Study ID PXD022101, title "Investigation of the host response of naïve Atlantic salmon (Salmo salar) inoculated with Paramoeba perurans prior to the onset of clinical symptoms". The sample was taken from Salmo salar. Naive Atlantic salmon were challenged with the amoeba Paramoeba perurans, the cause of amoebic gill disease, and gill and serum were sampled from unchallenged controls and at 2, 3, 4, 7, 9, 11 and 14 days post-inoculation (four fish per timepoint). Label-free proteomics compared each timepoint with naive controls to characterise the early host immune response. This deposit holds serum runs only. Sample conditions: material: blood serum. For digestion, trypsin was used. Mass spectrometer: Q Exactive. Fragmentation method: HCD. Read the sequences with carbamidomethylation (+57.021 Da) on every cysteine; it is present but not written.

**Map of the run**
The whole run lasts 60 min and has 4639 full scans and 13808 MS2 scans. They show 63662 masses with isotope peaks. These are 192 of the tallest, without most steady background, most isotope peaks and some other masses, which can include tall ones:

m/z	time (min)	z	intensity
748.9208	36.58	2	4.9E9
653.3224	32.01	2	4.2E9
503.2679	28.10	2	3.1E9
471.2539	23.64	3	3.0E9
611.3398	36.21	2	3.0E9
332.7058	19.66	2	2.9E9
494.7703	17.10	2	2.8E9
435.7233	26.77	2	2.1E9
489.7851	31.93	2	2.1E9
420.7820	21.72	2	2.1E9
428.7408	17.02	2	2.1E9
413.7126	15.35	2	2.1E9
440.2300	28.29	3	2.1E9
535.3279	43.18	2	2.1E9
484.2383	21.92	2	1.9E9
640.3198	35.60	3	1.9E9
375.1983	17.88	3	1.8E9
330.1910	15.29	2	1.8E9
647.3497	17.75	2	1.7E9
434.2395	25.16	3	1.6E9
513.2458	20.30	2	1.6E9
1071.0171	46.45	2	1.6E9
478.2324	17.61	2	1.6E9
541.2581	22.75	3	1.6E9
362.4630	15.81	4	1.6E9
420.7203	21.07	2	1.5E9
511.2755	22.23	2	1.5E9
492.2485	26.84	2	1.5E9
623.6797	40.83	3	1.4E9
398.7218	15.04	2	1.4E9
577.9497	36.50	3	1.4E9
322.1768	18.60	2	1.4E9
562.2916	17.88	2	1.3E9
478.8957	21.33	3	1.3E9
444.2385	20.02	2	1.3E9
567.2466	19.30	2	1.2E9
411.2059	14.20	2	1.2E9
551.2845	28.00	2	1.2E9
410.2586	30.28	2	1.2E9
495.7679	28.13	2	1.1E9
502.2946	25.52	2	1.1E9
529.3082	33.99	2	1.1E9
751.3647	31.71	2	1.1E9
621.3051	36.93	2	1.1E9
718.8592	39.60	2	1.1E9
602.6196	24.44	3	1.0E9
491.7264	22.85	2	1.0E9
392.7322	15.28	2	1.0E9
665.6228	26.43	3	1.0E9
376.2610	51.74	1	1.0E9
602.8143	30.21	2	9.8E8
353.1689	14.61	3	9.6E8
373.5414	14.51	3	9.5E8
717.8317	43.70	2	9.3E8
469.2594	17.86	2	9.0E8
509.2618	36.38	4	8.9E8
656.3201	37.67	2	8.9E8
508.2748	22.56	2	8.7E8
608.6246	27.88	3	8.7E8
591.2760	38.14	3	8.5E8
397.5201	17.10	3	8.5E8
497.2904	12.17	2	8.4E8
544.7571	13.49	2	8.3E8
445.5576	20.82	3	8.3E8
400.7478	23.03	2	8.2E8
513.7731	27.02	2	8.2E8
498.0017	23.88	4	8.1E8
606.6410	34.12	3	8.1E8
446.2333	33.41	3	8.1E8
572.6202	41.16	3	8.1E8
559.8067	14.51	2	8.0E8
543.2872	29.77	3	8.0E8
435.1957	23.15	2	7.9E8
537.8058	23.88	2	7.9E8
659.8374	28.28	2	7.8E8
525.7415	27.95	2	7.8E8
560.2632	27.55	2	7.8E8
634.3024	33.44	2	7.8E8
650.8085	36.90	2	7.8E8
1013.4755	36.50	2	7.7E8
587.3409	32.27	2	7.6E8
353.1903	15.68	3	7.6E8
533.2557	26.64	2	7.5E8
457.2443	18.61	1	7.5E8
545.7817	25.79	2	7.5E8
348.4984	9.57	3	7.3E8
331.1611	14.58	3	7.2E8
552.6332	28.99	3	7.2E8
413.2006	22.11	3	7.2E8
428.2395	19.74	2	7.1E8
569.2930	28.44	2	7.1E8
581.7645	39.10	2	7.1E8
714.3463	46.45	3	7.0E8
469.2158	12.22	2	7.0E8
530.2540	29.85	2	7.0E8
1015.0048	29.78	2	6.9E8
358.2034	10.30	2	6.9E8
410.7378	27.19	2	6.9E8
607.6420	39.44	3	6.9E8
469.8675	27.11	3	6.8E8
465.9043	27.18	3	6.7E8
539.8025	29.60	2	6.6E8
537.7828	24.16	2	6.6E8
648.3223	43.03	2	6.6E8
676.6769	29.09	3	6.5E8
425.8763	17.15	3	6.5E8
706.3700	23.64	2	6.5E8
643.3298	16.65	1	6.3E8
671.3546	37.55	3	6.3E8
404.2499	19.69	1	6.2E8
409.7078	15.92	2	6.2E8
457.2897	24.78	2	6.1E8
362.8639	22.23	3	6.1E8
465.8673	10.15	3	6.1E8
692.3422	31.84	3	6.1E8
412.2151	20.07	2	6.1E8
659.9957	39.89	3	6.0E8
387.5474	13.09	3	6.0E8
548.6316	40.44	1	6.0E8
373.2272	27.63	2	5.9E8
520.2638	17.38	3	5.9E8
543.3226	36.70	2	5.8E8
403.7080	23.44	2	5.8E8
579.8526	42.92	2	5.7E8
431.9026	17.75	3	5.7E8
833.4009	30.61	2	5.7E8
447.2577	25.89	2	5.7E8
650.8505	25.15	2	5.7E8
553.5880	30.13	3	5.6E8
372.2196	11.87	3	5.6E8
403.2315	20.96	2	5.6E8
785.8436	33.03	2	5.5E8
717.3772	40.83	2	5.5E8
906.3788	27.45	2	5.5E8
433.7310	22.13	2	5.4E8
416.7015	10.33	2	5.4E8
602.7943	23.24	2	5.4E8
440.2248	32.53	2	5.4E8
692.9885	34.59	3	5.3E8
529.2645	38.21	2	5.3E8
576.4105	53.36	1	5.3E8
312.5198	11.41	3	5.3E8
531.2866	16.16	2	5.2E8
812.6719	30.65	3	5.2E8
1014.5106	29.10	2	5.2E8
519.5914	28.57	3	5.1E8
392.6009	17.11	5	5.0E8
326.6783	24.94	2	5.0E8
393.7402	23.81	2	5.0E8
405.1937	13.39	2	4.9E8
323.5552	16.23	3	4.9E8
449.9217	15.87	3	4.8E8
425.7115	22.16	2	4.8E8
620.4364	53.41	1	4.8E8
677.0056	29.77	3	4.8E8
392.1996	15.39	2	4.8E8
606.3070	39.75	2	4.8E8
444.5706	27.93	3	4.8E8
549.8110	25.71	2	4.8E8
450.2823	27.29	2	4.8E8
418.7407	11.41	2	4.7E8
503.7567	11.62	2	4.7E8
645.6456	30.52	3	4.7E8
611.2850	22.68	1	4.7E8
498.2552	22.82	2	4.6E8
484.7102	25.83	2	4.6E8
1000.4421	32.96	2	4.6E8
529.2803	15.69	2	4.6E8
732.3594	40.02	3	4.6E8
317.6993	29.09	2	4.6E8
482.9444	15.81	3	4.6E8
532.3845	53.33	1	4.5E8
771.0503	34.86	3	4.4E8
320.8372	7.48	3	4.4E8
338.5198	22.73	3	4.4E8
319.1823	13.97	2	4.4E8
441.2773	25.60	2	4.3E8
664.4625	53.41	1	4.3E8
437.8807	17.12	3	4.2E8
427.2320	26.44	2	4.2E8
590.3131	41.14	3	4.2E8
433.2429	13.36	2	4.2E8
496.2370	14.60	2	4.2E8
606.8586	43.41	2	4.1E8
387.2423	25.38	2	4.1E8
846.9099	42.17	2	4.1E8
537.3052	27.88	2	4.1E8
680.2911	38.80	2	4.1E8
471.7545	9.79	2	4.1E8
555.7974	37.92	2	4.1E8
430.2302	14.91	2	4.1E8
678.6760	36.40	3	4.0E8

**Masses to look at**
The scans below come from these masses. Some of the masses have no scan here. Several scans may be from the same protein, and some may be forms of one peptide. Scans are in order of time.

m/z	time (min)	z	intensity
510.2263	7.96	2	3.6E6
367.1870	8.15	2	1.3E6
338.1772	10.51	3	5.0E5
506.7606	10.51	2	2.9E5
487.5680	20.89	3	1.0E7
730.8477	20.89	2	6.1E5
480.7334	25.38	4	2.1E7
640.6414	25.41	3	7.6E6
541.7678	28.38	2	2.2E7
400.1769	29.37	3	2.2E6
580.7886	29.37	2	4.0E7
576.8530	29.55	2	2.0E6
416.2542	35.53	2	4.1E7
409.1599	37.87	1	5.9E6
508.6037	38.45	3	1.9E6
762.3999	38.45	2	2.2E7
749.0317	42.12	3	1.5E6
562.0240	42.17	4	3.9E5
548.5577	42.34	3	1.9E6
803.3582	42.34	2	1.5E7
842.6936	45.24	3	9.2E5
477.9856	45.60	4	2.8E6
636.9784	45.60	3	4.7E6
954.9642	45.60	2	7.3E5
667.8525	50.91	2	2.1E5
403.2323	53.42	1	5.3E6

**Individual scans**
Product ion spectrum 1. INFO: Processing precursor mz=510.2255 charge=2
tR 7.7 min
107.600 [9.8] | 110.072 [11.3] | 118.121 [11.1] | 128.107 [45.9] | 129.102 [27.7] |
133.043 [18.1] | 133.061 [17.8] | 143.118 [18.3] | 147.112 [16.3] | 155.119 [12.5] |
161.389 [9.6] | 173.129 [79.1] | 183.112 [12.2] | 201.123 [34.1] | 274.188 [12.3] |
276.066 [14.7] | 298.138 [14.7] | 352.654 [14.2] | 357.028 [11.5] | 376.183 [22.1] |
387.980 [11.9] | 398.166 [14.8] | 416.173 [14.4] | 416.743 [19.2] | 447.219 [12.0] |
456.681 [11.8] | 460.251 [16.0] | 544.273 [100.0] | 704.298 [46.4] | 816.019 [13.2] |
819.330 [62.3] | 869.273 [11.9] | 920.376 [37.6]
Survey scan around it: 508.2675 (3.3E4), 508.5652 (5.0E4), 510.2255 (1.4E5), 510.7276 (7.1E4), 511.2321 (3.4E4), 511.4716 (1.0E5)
Marked peaks:
- 147.112: y1 +K
- 376.183: y4 +GGD
- 447.219: y5 +A
- 544.273: y6 +P
- 704.298: y7 +C
- 352.654: y7++
- 819.330: y8 +D
- 920.376: y9 +T
- 201.123: b2 +VT
- 129.102: y1-H2O
- 183.112: b2-H2O
- 298.138: b3-H2O
- 173.129: a2
- 276.066: internal-DC
- 398.166: internal-PAGGD
- 133.043: immonium C(cam)
Suggested sequence: VTDCPAGGDK, 99%
From: Kininogen (LOC106584303, A0A1S3PBB7)

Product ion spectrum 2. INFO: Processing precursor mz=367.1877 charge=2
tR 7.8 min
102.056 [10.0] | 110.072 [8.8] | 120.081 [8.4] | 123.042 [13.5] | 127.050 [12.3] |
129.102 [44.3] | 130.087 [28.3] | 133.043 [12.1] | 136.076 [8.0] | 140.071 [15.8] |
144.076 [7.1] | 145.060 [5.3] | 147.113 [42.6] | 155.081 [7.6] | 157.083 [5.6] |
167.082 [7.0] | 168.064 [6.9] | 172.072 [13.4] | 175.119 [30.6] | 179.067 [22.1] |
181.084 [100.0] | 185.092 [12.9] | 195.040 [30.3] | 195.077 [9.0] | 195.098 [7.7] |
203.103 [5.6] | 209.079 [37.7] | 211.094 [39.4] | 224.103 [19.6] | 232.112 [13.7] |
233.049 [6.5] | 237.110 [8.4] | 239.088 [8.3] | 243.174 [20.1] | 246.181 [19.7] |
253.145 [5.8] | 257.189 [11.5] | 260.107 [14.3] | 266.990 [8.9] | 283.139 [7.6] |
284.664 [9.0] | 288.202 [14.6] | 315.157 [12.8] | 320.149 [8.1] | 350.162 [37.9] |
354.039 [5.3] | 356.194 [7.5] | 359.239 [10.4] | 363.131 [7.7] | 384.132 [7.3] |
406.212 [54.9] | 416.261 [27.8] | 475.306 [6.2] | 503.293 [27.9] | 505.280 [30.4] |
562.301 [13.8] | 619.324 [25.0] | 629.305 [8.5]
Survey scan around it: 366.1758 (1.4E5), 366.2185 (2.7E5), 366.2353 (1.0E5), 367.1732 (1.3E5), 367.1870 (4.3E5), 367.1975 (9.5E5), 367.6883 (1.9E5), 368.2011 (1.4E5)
Marked peaks:
- 147.113: y1 +K
- 246.181: y2 +V
- 406.212: y3 +C
- 505.280: y4 +V
- 253.145: y4++
- 562.301: y5 +G
- 619.324: y6 +G
- 172.072: b2 +NG
- 129.102: y1-H2O
- 130.087: y1-NH3
- 144.076: a2
- 133.043: immonium C(cam)
Suggested sequence: NGGVCVK, 99%
From: trypsin (habp2, A0A1S3N3C0)

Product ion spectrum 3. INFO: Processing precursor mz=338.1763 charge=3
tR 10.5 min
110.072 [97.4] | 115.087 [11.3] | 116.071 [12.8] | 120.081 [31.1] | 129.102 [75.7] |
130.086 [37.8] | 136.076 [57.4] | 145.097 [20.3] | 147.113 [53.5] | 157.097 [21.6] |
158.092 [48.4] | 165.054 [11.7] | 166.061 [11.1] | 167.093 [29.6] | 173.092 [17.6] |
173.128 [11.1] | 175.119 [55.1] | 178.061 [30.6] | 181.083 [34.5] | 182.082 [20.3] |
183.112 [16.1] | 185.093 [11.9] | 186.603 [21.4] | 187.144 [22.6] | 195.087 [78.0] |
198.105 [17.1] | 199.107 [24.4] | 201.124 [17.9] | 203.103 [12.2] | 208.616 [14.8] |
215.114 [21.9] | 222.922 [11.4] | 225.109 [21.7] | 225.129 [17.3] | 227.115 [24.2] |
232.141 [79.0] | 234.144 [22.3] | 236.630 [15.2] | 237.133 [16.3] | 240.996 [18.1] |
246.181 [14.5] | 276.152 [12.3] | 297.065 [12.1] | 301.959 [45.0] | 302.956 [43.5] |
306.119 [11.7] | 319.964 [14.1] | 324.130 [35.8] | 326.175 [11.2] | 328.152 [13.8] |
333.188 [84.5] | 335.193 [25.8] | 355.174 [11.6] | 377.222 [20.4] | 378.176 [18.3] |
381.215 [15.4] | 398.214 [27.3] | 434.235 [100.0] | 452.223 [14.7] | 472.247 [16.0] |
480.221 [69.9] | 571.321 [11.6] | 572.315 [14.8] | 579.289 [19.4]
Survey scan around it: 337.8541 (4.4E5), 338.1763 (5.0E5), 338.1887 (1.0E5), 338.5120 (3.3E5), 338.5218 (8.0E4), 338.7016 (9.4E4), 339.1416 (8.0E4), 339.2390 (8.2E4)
Marked peaks:
- 175.119: y1 +R
- 232.141: y2 +G
- 333.188: y3 +T
- 434.235: y4 +T
- 195.087: b2 +GH
- 324.130: b3 +E
- 480.221: b5 +VG
- 579.289: b6 +V
- 158.092: y1-NH3
- 215.114: y2-NH3
- 208.616: y4-H2O++
- 572.315: y6-H2O
- 306.119: b3-H2O
- 167.093: a2
- 452.223: a5
- 129.102: internal-VG-CO
- 157.097: internal-VG
- 173.128: internal-VT-CO
- 183.112: internal-VT-H2O
- 185.093: internal-TT-H2O
- 201.124: internal-VT
- 203.103: internal-TT
- 110.072: immonium H
Suggested sequence: GHEVGVTTGR, 99%
From: Adenylosuccinate synthetase isozyme 1 C (adss1c, B5DGM4) (or a close relative)

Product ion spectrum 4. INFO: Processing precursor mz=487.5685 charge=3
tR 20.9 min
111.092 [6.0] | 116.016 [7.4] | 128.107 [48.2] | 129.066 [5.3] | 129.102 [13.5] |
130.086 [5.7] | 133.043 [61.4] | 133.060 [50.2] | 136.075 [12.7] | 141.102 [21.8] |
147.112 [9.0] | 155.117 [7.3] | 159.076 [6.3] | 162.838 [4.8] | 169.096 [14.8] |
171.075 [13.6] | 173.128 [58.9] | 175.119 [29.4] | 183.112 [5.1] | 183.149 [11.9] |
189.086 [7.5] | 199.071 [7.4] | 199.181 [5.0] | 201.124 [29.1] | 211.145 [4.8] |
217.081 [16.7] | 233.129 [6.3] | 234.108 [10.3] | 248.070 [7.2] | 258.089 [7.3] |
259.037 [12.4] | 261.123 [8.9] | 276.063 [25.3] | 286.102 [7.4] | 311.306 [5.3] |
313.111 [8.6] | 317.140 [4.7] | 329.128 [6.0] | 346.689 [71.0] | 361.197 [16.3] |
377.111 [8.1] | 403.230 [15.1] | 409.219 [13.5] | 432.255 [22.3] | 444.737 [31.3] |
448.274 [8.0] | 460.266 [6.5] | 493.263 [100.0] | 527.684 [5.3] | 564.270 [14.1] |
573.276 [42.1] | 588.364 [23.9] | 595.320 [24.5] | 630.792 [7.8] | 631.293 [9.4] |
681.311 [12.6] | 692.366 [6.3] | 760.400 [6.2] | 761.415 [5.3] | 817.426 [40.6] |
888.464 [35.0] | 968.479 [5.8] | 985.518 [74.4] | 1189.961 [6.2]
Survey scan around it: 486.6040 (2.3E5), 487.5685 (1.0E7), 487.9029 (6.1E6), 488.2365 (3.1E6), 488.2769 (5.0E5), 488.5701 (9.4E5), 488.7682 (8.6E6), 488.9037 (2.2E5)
Compared with scan 1, this peptide measures about 441.25 Da heavier. The peaks in common include that scan's b2. Shifted by that mass, divided by the ion's charge: that scan's y1 to 588.364 (y4 here), y4 to 817.426 (y7 here), y5 to 888.464 (y8 here), y6 to 985.518 (y9 here), y7++ to 573.276 (y10++ here).
Marked peaks:
- 175.119: y1 +R
- 361.197: y2 +W
- 460.266: y3 +V
- 588.364: y4 +K
- 760.400: y6 +GD
- 817.426: y7 +G
- 409.219: y7++
- 888.464: y8 +A
- 444.737: y8++
- 985.518: y9 +P
- 493.263: y9++
- 573.276: y10++ +C
- 630.792: y11++ +D
- 681.311: y12++ +T
- 201.124: b2 +VT
- 968.479: y9-NH3
- 564.270: y10-H2O++
- 183.112: b2-H2O
- 173.128: a2
- 129.066: internal-AG
- 141.102: internal-PA-CO
- 169.096: internal-PA
- 189.086: internal-TD-CO
- 199.071: internal-TD-H2O
- 217.081: internal-TD
- 248.070: internal-DC-CO
- 258.089: internal-CP
- 276.063: internal-DC
- 329.128: internal-CPA
- 377.111: internal-TDC
- 133.043: immonium C(cam)
- 631.293: y11++ 13C
Suggested sequence: VTDCPAGGDKVWR, 99%
From: Kininogen (LOC106584303, A0A1S3PBB7)

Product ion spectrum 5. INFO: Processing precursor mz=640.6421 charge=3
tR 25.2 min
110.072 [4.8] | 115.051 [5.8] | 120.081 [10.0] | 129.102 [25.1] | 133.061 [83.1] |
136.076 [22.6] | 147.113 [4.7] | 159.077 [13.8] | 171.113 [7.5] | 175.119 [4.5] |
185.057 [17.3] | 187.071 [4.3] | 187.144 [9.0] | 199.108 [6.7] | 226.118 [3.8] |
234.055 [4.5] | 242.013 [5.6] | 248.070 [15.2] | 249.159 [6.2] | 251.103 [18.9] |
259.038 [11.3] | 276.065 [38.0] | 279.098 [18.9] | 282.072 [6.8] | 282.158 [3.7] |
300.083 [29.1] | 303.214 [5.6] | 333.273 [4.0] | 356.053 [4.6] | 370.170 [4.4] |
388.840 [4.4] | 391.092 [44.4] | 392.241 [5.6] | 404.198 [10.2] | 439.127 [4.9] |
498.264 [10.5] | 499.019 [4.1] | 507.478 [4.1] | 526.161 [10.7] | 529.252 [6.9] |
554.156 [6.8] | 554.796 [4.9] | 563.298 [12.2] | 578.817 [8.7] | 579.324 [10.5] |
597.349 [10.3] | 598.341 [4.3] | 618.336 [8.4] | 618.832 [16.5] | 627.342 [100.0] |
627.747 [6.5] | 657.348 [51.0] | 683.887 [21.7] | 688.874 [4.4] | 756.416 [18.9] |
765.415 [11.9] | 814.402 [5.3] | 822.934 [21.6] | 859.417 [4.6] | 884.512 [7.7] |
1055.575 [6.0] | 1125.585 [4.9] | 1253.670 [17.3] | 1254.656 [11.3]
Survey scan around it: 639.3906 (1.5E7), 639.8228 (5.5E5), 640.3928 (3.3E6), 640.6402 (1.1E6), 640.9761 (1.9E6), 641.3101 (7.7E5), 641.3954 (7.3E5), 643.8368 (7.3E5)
Marked peaks:
- 147.113: y1 +K
- 404.198: y3 +PC
- 657.348: y5 +PR
- 756.416: y6 +V
- 884.512: y7 +K
- 1055.575: y9 +GN
- 578.817: y10++ +T
- 1253.670: y11 +P
- 627.342: y11++
- 683.887: y12++ +L
- 765.415: y13++ +Y
- 822.934: y14++ +D
- 276.065: b2 +DC
- 391.092: b3 +D
- 554.156: b4 +Y
- 129.102: y1-H2O
- 618.336: y11-H2O++
- 618.832: y11-NH3++
- 814.402: y14-NH3++
- 248.070: a2
- 526.161: a4
- 159.077: internal-TG
- 171.113: internal-PT-CO
- 199.108: internal-PT
- 251.103: internal-DY-CO
- 279.098: internal-DY
- 370.170: internal-PTGN
- 439.127: internal-CDY
- 498.264: internal-PTGNK
- 136.076: immonium Y
- 579.324: y10++ 13C
Suggested sequence: DCDYLPTGNKVPRPCK, 99%
From: Kininogen (LOC106584303, A0A1S3PBB7)

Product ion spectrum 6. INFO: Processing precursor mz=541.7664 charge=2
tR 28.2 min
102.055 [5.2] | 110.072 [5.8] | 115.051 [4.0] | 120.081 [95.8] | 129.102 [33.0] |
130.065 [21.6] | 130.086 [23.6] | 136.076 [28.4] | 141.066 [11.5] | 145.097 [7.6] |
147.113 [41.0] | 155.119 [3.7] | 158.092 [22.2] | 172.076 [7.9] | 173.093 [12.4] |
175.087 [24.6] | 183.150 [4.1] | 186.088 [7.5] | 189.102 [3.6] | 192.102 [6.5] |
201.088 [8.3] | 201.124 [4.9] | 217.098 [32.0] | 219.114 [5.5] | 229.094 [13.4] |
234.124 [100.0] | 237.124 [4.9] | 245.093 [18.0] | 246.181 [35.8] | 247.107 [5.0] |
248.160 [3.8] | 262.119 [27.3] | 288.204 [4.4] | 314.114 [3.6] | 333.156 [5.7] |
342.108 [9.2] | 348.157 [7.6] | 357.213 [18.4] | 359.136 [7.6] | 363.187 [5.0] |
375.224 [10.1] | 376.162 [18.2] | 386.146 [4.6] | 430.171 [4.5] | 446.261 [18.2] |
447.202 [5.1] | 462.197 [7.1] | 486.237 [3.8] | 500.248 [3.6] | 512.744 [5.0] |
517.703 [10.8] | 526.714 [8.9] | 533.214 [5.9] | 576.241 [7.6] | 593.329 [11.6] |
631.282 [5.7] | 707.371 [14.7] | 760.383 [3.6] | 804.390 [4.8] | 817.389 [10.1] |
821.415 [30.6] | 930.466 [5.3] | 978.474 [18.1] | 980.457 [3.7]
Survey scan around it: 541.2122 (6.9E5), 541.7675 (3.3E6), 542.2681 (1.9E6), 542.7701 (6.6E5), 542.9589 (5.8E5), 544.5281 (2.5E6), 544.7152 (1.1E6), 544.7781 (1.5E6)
Marked peaks:
- 147.113: y1 +K
- 246.181: y2 +V
- 375.224: y3 +E
- 446.261: y4 +A
- 593.329: y5 +F
- 707.371: y6 +N
- 821.415: y7 +N
- 262.119: b2 +NF
- 376.162: b3 +N
- 129.102: y1-H2O
- 130.086: y1-NH3
- 357.213: y3-H2O
- 804.390: y7-NH3
- 245.093: b2-NH3
- 359.136: b3-NH3
- 234.124: a2
- 173.093: internal-AE-CO
- 201.088: internal-AE
- 219.114: internal-FA
- 229.094: internal-NN
- 333.156: internal-NFA
- 348.157: internal-FAE
- 447.202: internal-NNFA
- 462.197: internal-NFAE
- 102.055: immonium E
- 120.081: immonium F
Suggested sequence: NFNNFAEVK, 99%
From: Kininogen (LOC106584303, A0A1S3PBB7)

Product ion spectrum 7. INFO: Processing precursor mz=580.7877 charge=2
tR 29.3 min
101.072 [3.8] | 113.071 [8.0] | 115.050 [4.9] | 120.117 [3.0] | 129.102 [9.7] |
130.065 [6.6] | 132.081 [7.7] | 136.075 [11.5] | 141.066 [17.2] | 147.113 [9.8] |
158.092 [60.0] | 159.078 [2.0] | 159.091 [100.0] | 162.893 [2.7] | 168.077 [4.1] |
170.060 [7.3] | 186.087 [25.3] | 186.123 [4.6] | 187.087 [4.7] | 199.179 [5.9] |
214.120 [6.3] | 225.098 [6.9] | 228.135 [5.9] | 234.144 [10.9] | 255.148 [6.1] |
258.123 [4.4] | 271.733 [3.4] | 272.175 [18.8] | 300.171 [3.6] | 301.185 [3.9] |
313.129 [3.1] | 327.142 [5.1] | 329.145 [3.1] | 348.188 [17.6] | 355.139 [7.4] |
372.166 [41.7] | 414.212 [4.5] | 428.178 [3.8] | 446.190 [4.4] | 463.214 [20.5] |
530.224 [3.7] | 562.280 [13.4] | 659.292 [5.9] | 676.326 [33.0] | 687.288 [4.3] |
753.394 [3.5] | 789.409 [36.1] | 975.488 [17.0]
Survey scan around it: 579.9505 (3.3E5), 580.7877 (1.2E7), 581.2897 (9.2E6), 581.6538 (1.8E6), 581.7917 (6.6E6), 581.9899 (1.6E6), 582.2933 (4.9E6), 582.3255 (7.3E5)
Marked peaks:
- 147.113: y1 +K
- 234.144: y2 +S
- 348.188: y3 +N
- 463.214: y4 +D
- 562.280: y5 +V
- 676.326: y6 +N
- 789.409: y7 +L
- 975.488: y8 +W
- 186.087: b2 +NA
- 372.166: b3 +W
- 129.102: y1-H2O
- 446.190: y4-NH3
- 168.077: b2-H2O
- 355.139: b3-NH3
- 158.092: a2
- 186.123: internal-NV-CO
- 214.120: internal-NV
- 228.135: internal-LN
- 258.123: internal-AW
- 272.175: internal-WL-CO
- 300.171: internal-WL
- 329.145: internal-NVD
- 414.212: internal-WLN
- 159.091: immonium W
Suggested sequence: NAWLNVDNSK, 99%
From: Mannose-binding protein C (MBL2, B5XEZ1)

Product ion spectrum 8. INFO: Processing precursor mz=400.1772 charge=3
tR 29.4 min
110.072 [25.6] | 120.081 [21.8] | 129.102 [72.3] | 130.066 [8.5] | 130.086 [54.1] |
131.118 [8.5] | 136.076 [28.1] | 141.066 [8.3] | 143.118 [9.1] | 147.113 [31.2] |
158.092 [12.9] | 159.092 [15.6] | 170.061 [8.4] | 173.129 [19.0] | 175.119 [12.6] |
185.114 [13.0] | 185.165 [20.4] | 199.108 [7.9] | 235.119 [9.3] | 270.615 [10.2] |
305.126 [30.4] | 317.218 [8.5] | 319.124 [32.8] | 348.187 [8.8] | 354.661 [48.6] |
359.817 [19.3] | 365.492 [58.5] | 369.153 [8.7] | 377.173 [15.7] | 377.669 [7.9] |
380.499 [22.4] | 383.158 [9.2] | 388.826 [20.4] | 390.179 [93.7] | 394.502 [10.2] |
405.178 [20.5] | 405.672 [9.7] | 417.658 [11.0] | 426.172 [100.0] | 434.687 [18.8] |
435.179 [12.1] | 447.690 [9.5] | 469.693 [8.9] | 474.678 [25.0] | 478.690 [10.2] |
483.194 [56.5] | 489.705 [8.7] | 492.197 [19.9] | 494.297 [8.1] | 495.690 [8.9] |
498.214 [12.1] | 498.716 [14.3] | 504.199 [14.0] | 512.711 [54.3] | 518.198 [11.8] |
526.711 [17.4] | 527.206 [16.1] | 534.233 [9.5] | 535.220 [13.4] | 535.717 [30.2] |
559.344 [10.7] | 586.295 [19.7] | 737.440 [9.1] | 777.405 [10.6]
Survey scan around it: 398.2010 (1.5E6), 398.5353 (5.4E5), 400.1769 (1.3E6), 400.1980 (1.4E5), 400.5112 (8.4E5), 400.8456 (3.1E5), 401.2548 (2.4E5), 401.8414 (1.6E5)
Marked peaks: none made
Suggested sequence: unassigned

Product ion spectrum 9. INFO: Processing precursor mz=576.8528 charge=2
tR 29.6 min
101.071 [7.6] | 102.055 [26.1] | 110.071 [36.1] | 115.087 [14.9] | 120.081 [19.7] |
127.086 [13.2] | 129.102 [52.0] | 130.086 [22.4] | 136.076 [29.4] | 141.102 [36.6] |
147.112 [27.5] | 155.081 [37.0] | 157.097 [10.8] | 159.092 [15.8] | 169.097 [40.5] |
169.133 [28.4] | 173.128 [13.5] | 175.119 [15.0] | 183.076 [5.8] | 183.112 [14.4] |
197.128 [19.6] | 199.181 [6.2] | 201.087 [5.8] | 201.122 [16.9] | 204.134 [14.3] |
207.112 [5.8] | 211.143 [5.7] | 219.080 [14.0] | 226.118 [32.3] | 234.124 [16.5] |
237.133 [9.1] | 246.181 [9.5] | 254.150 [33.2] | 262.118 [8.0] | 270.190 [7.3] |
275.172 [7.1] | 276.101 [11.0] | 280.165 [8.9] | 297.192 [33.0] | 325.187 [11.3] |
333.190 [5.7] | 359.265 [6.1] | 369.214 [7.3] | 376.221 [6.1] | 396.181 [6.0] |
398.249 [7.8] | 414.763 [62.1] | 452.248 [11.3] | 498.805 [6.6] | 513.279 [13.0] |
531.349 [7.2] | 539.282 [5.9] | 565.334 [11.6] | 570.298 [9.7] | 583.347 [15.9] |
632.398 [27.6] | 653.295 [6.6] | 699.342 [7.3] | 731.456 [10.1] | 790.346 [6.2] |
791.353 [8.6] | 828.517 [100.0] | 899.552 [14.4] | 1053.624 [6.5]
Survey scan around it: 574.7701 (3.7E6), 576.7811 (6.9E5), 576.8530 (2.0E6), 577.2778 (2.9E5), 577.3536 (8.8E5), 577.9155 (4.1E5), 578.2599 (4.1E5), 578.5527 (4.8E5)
Marked peaks:
- 147.112: y1 +K
- 246.181: y2 +V
- 359.265: y3 +L
- 531.349: y5 +AT
- 632.398: y6 +T
- 828.517: y8 +PV
- 414.763: y8++
- 899.552: y9 +A
- 498.805: y10++ +P
- 1053.624: y11 +G
- 157.097: b2 +VG
- 254.150: b3 +P
- 325.187: b4 +A
- 130.086: y1-NH3
- 129.102: a2
- 297.192: a4
- 226.118: internal-GPA
- 369.214: internal-APVT
- 583.347: internal-PVTATL
Suggested sequence: VGPAPVTATLVK, 99%
From: Dipeptidyl peptidase 1 (LOC100196094, A0A1S3T2F5)

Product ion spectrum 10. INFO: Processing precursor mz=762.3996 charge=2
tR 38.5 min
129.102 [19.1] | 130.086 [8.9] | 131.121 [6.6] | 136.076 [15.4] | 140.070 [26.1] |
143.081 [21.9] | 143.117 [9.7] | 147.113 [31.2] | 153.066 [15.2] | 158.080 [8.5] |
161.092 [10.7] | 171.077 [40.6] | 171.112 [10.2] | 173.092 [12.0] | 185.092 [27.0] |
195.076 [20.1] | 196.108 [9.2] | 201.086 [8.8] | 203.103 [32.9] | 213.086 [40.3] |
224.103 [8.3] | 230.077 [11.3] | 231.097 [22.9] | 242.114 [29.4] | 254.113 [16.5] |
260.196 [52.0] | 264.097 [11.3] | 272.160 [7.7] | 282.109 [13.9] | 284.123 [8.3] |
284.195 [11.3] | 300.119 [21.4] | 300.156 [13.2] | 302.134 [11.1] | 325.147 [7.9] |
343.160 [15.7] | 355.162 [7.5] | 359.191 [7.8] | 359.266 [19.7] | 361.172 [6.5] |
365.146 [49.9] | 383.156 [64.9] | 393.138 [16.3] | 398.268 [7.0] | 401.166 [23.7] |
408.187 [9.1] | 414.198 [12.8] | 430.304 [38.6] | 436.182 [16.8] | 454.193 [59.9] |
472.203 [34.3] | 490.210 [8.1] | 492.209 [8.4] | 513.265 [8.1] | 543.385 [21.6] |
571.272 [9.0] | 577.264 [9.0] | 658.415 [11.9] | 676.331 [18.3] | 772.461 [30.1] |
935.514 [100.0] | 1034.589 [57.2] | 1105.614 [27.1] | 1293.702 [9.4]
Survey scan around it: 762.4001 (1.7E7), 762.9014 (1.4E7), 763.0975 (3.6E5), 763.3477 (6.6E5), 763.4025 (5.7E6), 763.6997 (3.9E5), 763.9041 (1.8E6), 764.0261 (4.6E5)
Marked peaks:
- 147.113: y1 +K
- 260.196: y2 +L
- 359.266: y3 +V
- 430.304: y4 +A
- 543.385: y5 +I
- 658.415: y6 +D
- 772.461: y7 +N
- 935.514: y8 +Y
- 1034.589: y9 +V
- 1105.614: y10 +A
- 1293.702: y12 +ST
- 231.097: b2 +ET
- 490.210: b5 +STA
- 129.102: y1-H2O
- 130.086: y1-NH3
- 213.086: b2-H2O
- 300.119: b3-H2O
- 401.166: b4-H2O
- 472.203: b5-H2O
- 571.272: b6-H2O
- 203.103: a2
- 143.117: internal-AV-CO
- 171.112: internal-AV
- 173.092: internal-TA
- 230.077: internal-ND
- 272.160: internal-TAV
- 284.195: internal-IAV
- 300.156: internal-DIA
- 343.160: internal-NDI
- 359.191: internal-STAV
- 361.172: internal-TSTA
- 393.138: internal-YND
- 414.198: internal-NDIA
- 492.209: internal-VYND
- 136.076: immonium Y
Suggested sequence: ETSTAVYNDIAVLK, 99%
From: trypsin (habp2, A0A1S3N3C0)

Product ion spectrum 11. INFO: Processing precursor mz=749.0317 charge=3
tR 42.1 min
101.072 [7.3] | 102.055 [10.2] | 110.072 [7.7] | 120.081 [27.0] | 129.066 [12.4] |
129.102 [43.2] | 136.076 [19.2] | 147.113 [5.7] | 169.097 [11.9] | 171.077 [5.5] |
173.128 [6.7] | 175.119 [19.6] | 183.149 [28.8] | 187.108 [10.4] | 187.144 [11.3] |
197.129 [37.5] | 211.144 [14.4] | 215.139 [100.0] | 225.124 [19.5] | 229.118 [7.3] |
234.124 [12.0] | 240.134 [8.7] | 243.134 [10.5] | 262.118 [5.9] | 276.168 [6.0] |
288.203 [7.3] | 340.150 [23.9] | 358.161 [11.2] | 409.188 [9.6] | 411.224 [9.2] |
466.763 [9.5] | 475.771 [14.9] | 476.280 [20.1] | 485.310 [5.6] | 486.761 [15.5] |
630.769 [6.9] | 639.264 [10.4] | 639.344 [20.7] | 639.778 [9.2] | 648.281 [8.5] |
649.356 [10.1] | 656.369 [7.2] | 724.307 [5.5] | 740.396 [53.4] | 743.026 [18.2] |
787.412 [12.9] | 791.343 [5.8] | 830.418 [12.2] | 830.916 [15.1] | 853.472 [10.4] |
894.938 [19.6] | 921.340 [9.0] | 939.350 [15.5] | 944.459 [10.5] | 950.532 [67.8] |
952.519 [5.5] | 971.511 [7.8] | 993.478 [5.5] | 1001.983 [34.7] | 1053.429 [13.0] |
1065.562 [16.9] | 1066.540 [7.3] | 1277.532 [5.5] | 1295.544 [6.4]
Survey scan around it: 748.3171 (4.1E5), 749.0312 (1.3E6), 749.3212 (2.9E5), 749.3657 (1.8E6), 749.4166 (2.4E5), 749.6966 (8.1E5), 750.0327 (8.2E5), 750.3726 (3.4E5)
Marked peaks:
- 175.119: y1 +R
- 276.168: y2 +T
- 476.280: y4 +SI
- 639.344: y5 +Y
- 740.396: y6 +T
- 853.472: y7 +L
- 950.532: y8 +P
- 475.771: y8++
- 1065.562: y9 +D
- 830.418: y14++
- 894.938: y15++ +E
- 944.459: y16++ +V
- 1001.983: y17++ +D
- 243.134: b2 +EI
- 358.161: b3 +D
- 939.350: b8
- 1295.544: b11 +LKD
- 648.281: b11++
- 466.763: y8-H2O++
- 993.478: y17-NH3++
- 225.124: b2-H2O
- 340.150: b3-H2O
- 921.340: b8-H2O
- 1277.532: b11-H2O
- 639.778: b11-NH3++
- 102.055: a1
- 215.139: a2
- 743.026: p-H2O+++
- 183.149: internal-PL-CO
- 211.144: internal-PL
- 229.118: internal-ID
- 136.076: immonium Y
- 830.916: y14++ 13C
Suggested sequence: EIDVESEDLKDPLTYSITR + a sodium ion in place of a proton (+21.982 Da) (site open), 90%
From: Kininogen (LOC106584303, A0A1S3PBB7)

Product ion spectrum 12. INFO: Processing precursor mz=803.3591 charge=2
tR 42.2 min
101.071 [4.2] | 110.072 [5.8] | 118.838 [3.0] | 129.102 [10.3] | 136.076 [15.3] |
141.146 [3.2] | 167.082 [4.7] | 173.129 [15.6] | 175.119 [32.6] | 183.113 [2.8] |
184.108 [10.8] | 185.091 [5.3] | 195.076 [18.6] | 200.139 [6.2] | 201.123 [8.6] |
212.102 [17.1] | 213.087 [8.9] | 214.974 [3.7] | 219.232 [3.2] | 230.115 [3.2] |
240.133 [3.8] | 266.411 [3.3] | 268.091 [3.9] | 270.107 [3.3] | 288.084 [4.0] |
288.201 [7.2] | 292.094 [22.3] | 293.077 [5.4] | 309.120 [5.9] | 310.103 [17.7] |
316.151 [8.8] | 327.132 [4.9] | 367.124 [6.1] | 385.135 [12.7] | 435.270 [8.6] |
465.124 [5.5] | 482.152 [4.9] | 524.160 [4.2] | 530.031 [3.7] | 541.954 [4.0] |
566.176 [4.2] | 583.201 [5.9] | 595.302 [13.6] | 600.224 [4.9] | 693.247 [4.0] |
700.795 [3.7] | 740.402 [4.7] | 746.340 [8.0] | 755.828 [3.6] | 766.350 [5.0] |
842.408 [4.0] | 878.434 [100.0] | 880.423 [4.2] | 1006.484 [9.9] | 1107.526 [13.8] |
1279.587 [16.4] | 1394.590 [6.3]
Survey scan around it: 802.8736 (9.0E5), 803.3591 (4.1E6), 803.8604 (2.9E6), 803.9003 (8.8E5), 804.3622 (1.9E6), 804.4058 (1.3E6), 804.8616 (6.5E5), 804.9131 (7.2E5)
Marked peaks:
- 175.119: y1 +R
- 288.201: y2 +I
- 435.270: y3 +F
- 595.302: y4 +C
- 878.434: y6 +PW
- 1006.484: y7 +Q
- 1107.526: y8 +T
- 1279.587: y10 +GD
- 1394.590: y11 +D
- 746.340: y12++ +P
- 212.102: b2 +NP
- 327.132: b3 +D
- 600.224: b6 +GDT
- 195.076: b2-NH3
- 309.120: b3-H2O
- 310.103: b3-NH3
- 367.124: b4-NH3
- 482.152: b5-NH3
- 583.201: b6-NH3
- 184.108: a2
- 185.091: internal-PD-CO
- 213.087: internal-PD
- 230.115: internal-TQ
- 270.107: internal-PDG
- 288.084: internal-DGD
- 385.135: internal-PDGD
- 101.071: immonium Q
Suggested sequence: NPDGDTQPWCFIR, 99%
From: trypsin (habp2, A0A1S3N3C0)

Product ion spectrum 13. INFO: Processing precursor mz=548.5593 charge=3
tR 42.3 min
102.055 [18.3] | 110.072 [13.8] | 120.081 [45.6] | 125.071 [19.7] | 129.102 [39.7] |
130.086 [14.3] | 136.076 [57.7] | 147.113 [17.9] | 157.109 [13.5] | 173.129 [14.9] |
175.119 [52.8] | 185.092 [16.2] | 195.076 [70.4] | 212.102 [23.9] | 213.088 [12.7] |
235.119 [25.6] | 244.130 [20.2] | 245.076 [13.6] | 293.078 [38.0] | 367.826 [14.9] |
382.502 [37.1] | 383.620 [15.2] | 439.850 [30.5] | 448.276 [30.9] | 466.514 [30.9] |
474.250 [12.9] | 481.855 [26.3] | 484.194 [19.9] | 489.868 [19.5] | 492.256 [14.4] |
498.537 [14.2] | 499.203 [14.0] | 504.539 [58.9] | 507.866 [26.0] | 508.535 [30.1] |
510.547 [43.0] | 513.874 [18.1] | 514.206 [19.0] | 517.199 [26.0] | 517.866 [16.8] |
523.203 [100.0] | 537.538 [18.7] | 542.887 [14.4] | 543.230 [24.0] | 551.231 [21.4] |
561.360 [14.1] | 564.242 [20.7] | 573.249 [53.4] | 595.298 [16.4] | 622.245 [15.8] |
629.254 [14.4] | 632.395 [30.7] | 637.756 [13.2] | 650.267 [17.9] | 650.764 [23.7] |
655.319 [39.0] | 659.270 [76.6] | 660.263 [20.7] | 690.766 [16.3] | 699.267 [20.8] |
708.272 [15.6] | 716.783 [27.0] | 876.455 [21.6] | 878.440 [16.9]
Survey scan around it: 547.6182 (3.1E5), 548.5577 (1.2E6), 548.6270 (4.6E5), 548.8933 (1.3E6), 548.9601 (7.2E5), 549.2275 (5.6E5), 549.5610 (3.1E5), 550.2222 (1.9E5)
Marked peaks:
- 175.119: y1 +R
- 595.298: y4 +CFI
- 878.440: y6 +PW
- 659.270: y10++
- 439.850: y10+++
- 716.783: y11++ +D
- 510.547: y12+++ +P
- 212.102: b2 +NP
- 157.109: y1-H2O
- 622.245: y9-NH3++
- 650.267: y10-H2O++
- 650.764: y10-NH3++
- 708.272: y11-NH3++
- 195.076: b2-NH3
- 542.887: p-NH3+++
- 120.081: immonium F
Suggested sequence: NPDGDTQPWCFIR with a potassium ion in place of a proton (+37.956 Da); the site is not settled, 40%
From: trypsin (habp2, A0A1S3N3C0), if the peptide is right

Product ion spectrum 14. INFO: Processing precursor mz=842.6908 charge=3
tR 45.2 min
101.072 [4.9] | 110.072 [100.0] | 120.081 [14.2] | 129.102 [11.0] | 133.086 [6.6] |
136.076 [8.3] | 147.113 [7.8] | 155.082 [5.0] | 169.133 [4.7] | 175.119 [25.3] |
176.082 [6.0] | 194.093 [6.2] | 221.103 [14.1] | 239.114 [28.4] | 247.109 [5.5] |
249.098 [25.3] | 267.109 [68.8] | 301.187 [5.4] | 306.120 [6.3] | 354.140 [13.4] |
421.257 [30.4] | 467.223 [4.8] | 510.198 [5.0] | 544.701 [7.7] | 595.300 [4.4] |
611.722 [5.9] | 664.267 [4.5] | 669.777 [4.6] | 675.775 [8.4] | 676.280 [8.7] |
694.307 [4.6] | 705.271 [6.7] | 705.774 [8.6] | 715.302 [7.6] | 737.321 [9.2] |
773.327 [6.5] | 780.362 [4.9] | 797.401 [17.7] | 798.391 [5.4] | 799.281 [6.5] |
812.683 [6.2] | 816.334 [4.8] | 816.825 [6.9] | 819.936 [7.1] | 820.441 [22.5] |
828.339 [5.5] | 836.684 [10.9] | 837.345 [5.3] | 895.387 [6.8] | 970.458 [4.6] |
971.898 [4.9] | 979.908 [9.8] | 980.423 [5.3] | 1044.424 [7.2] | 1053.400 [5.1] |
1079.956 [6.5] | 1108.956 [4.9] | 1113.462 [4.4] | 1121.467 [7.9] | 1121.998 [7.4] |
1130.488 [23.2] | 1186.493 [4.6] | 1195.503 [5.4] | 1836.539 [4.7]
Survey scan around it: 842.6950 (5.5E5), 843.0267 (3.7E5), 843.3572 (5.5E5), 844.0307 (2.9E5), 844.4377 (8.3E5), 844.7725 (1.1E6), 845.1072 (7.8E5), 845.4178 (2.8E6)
Marked peaks:
- 175.119: y1 +R
- 421.257: y3 +VF
- 797.401: y6 +NFD
- 773.327: y13++
- 979.908: y17++
- 1044.424: y18++ +E
- 1079.956: y19++ +A
- 1130.488: y20++ +T
- 267.109: b2 +HE
- 1053.400: b19++
- 780.362: y6-NH3
- 1121.467: y20-H2O++
- 1186.493: y21-NH3++
- 249.098: b2-H2O
- 239.114: a2
- 836.684: p-H2O+++
- 155.082: internal-PG
- 110.072: immonium H
- 120.081: immonium F
Suggested sequence: HETAEANVECAPGPLDNFDVFR plus a calcium ion in place of two protons (+37.947 Da), site not determined, 40%
From: Kininogen (LOC106584303, A0A1S3PBB7), if the peptide is right

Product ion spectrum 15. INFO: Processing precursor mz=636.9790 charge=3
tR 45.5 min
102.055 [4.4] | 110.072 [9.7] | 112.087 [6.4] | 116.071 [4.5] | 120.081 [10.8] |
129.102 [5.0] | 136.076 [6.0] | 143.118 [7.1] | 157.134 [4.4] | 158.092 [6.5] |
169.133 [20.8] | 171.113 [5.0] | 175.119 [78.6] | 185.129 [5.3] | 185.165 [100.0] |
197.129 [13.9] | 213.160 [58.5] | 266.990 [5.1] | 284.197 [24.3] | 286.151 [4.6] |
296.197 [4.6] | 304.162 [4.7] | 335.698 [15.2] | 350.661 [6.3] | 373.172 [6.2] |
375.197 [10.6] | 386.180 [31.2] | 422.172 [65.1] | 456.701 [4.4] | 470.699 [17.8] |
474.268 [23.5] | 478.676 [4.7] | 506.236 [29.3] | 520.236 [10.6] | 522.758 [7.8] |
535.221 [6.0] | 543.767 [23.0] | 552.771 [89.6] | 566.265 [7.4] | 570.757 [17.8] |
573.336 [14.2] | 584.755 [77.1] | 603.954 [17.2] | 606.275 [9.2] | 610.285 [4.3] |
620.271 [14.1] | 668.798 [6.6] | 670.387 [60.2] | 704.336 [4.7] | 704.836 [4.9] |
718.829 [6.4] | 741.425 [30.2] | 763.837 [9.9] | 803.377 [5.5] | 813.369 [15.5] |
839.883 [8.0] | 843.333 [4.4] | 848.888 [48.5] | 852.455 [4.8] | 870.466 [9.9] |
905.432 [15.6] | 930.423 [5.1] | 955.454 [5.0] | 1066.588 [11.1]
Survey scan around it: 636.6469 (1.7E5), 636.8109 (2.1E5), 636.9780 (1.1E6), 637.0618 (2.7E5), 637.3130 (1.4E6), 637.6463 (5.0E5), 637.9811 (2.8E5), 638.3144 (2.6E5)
Marked peaks:
- 175.119: y1 +R
- 304.162: y2 +E
- 375.197: y3 +A
- 474.268: y4 +V
- 573.336: y5 +V
- 670.387: y6 +P
- 335.698: y6++
- 741.425: y7 +A
- 870.466: y8 +E
- 1066.588: y10 +PV
- 610.285: y11++ +D(ca)
- 763.837: y13++ +FC
- 813.369: y14++ +V
- 848.888: y15++ +A
- 566.265: y15+++
- 905.432: y16++ +L
- 603.954: y16+++
- 213.160: b2 +VL
- 284.197: b3 +A
- 843.333: b7
- 158.092: y1-NH3
- 286.151: y2-H2O
- 852.455: y8-H2O
- 839.883: y15-H2O++
- 185.165: a2
- 143.118: internal-AV-CO
- 157.134: internal-LA-CO
- 169.133: internal-PV-CO
- 171.113: internal-AV
- 185.129: internal-LA
- 197.129: internal-PV
- 296.197: internal-PVV
- 102.055: immonium E
- 112.087: immonium R-NH3
- 120.081: immonium F
Suggested sequence: VLAVFCDPVEAPVVAER plus a calcium ion in place of two protons (+37.947 Da), site not determined, 90%
From: Kininogen (LOC106584303, A0A1S3PBB7)

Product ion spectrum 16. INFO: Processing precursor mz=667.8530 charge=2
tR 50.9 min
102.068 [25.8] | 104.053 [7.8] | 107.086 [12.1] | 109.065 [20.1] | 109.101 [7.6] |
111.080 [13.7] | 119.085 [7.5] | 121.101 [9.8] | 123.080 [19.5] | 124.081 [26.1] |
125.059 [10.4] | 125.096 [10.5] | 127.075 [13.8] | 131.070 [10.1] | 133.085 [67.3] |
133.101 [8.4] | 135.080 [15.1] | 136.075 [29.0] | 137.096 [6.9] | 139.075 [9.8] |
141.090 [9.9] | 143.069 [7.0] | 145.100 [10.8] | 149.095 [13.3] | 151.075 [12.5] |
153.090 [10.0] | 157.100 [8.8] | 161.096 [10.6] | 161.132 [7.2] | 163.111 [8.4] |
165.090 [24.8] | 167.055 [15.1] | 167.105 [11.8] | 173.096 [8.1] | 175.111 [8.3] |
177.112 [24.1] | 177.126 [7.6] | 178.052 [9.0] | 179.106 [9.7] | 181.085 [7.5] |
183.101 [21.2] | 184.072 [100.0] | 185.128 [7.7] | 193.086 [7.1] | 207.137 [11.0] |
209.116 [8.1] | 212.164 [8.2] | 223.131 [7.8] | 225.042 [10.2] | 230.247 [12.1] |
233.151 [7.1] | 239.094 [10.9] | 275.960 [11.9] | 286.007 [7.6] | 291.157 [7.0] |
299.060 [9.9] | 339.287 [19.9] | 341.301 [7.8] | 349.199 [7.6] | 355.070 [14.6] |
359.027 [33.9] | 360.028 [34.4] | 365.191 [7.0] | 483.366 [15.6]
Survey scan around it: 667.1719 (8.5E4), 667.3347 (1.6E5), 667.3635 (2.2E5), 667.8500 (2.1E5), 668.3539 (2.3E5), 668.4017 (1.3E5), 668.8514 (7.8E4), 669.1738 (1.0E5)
Marked peaks: none made
Suggested sequence: unassigned

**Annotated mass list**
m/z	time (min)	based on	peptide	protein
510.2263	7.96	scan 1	VTDCPAGGDK	LOC106584303
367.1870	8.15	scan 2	NGGVCVK	habp2
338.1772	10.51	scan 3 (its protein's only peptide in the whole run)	GHEVGVTTGR	adss1c (or a close relative) (rests on one peptide)
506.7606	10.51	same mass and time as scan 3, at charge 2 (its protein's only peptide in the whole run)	GHEVGVTTGR	adss1c (or a close relative) (rests on one peptide)
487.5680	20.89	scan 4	VTDCPAGGDKVWR	LOC106584303
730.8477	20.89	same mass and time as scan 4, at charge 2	VTDCPAGGDKVWR	LOC106584303
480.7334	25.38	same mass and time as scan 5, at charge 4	DCDYLPTGNKVPRPCK	LOC106584303
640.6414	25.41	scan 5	DCDYLPTGNKVPRPCK	LOC106584303
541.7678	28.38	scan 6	NFNNFAEVK	LOC106584303
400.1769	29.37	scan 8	no label	-
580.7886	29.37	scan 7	NAWLNVDNSK	MBL2
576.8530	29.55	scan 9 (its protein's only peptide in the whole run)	VGPAPVTATLVK	Dipeptidyl peptidase 1 (A0A1S3T2F5) (rests on one peptide)
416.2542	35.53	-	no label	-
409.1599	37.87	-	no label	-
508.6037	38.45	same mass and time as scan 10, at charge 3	ETSTAVYNDIAVLK	habp2
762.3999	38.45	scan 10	ETSTAVYNDIAVLK	habp2
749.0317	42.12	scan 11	EIDVESEDLKDPLTYSITR, carrying a sodium ion in place of a proton (+21.982 Da) at an undetermined site	LOC106584303
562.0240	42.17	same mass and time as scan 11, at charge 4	EIDVESEDLKDPLTYSITR with a sodium ion in place of a proton (+21.982 Da); the site is not settled	LOC106584303
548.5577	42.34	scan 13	NPDGDTQPWCFIR with a potassium ion in place of a proton (+37.956 Da); the site is not settled (only a guess)	habp2, if the peptide is right
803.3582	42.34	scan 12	NPDGDTQPWCFIR	habp2
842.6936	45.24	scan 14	HETAEANVECAPGPLDNFDVFR and a calcium ion in place of two protons (+37.947 Da), position not fixed by the fragments (only a guess)	LOC106584303, if the peptide is right
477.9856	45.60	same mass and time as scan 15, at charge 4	VLAVFCDPVEAPVVAER + a calcium ion in place of two protons (+37.947 Da) (site open)	LOC106584303
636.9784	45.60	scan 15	VLAVFCDPVEAPVVAER with a calcium ion in place of two protons (+37.947 Da) (unlocalised)	LOC106584303
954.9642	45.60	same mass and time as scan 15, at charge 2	VLAVFCDPVEAPVVAER + a calcium ion in place of two protons (+37.947 Da) (site open)	LOC106584303
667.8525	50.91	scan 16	no label	-
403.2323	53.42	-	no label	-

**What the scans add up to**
- Scans 1, 4, 5, 6, 11 and 15: 6 peptides of Kininogen (LOC106584303, A0A1S3PBB7). These scans cover residues 88-116, 128-144, 153-171 and 277-285 of its 375 residues. Scan 14 may belong here too.
- Scans 2, 10 and 12: 3 peptides of trypsin (habp2, A0A1S3N3C0). These scans cover residues 167-173, 254-266 and 467-480 of its 623 residues. Scan 13 may belong here too.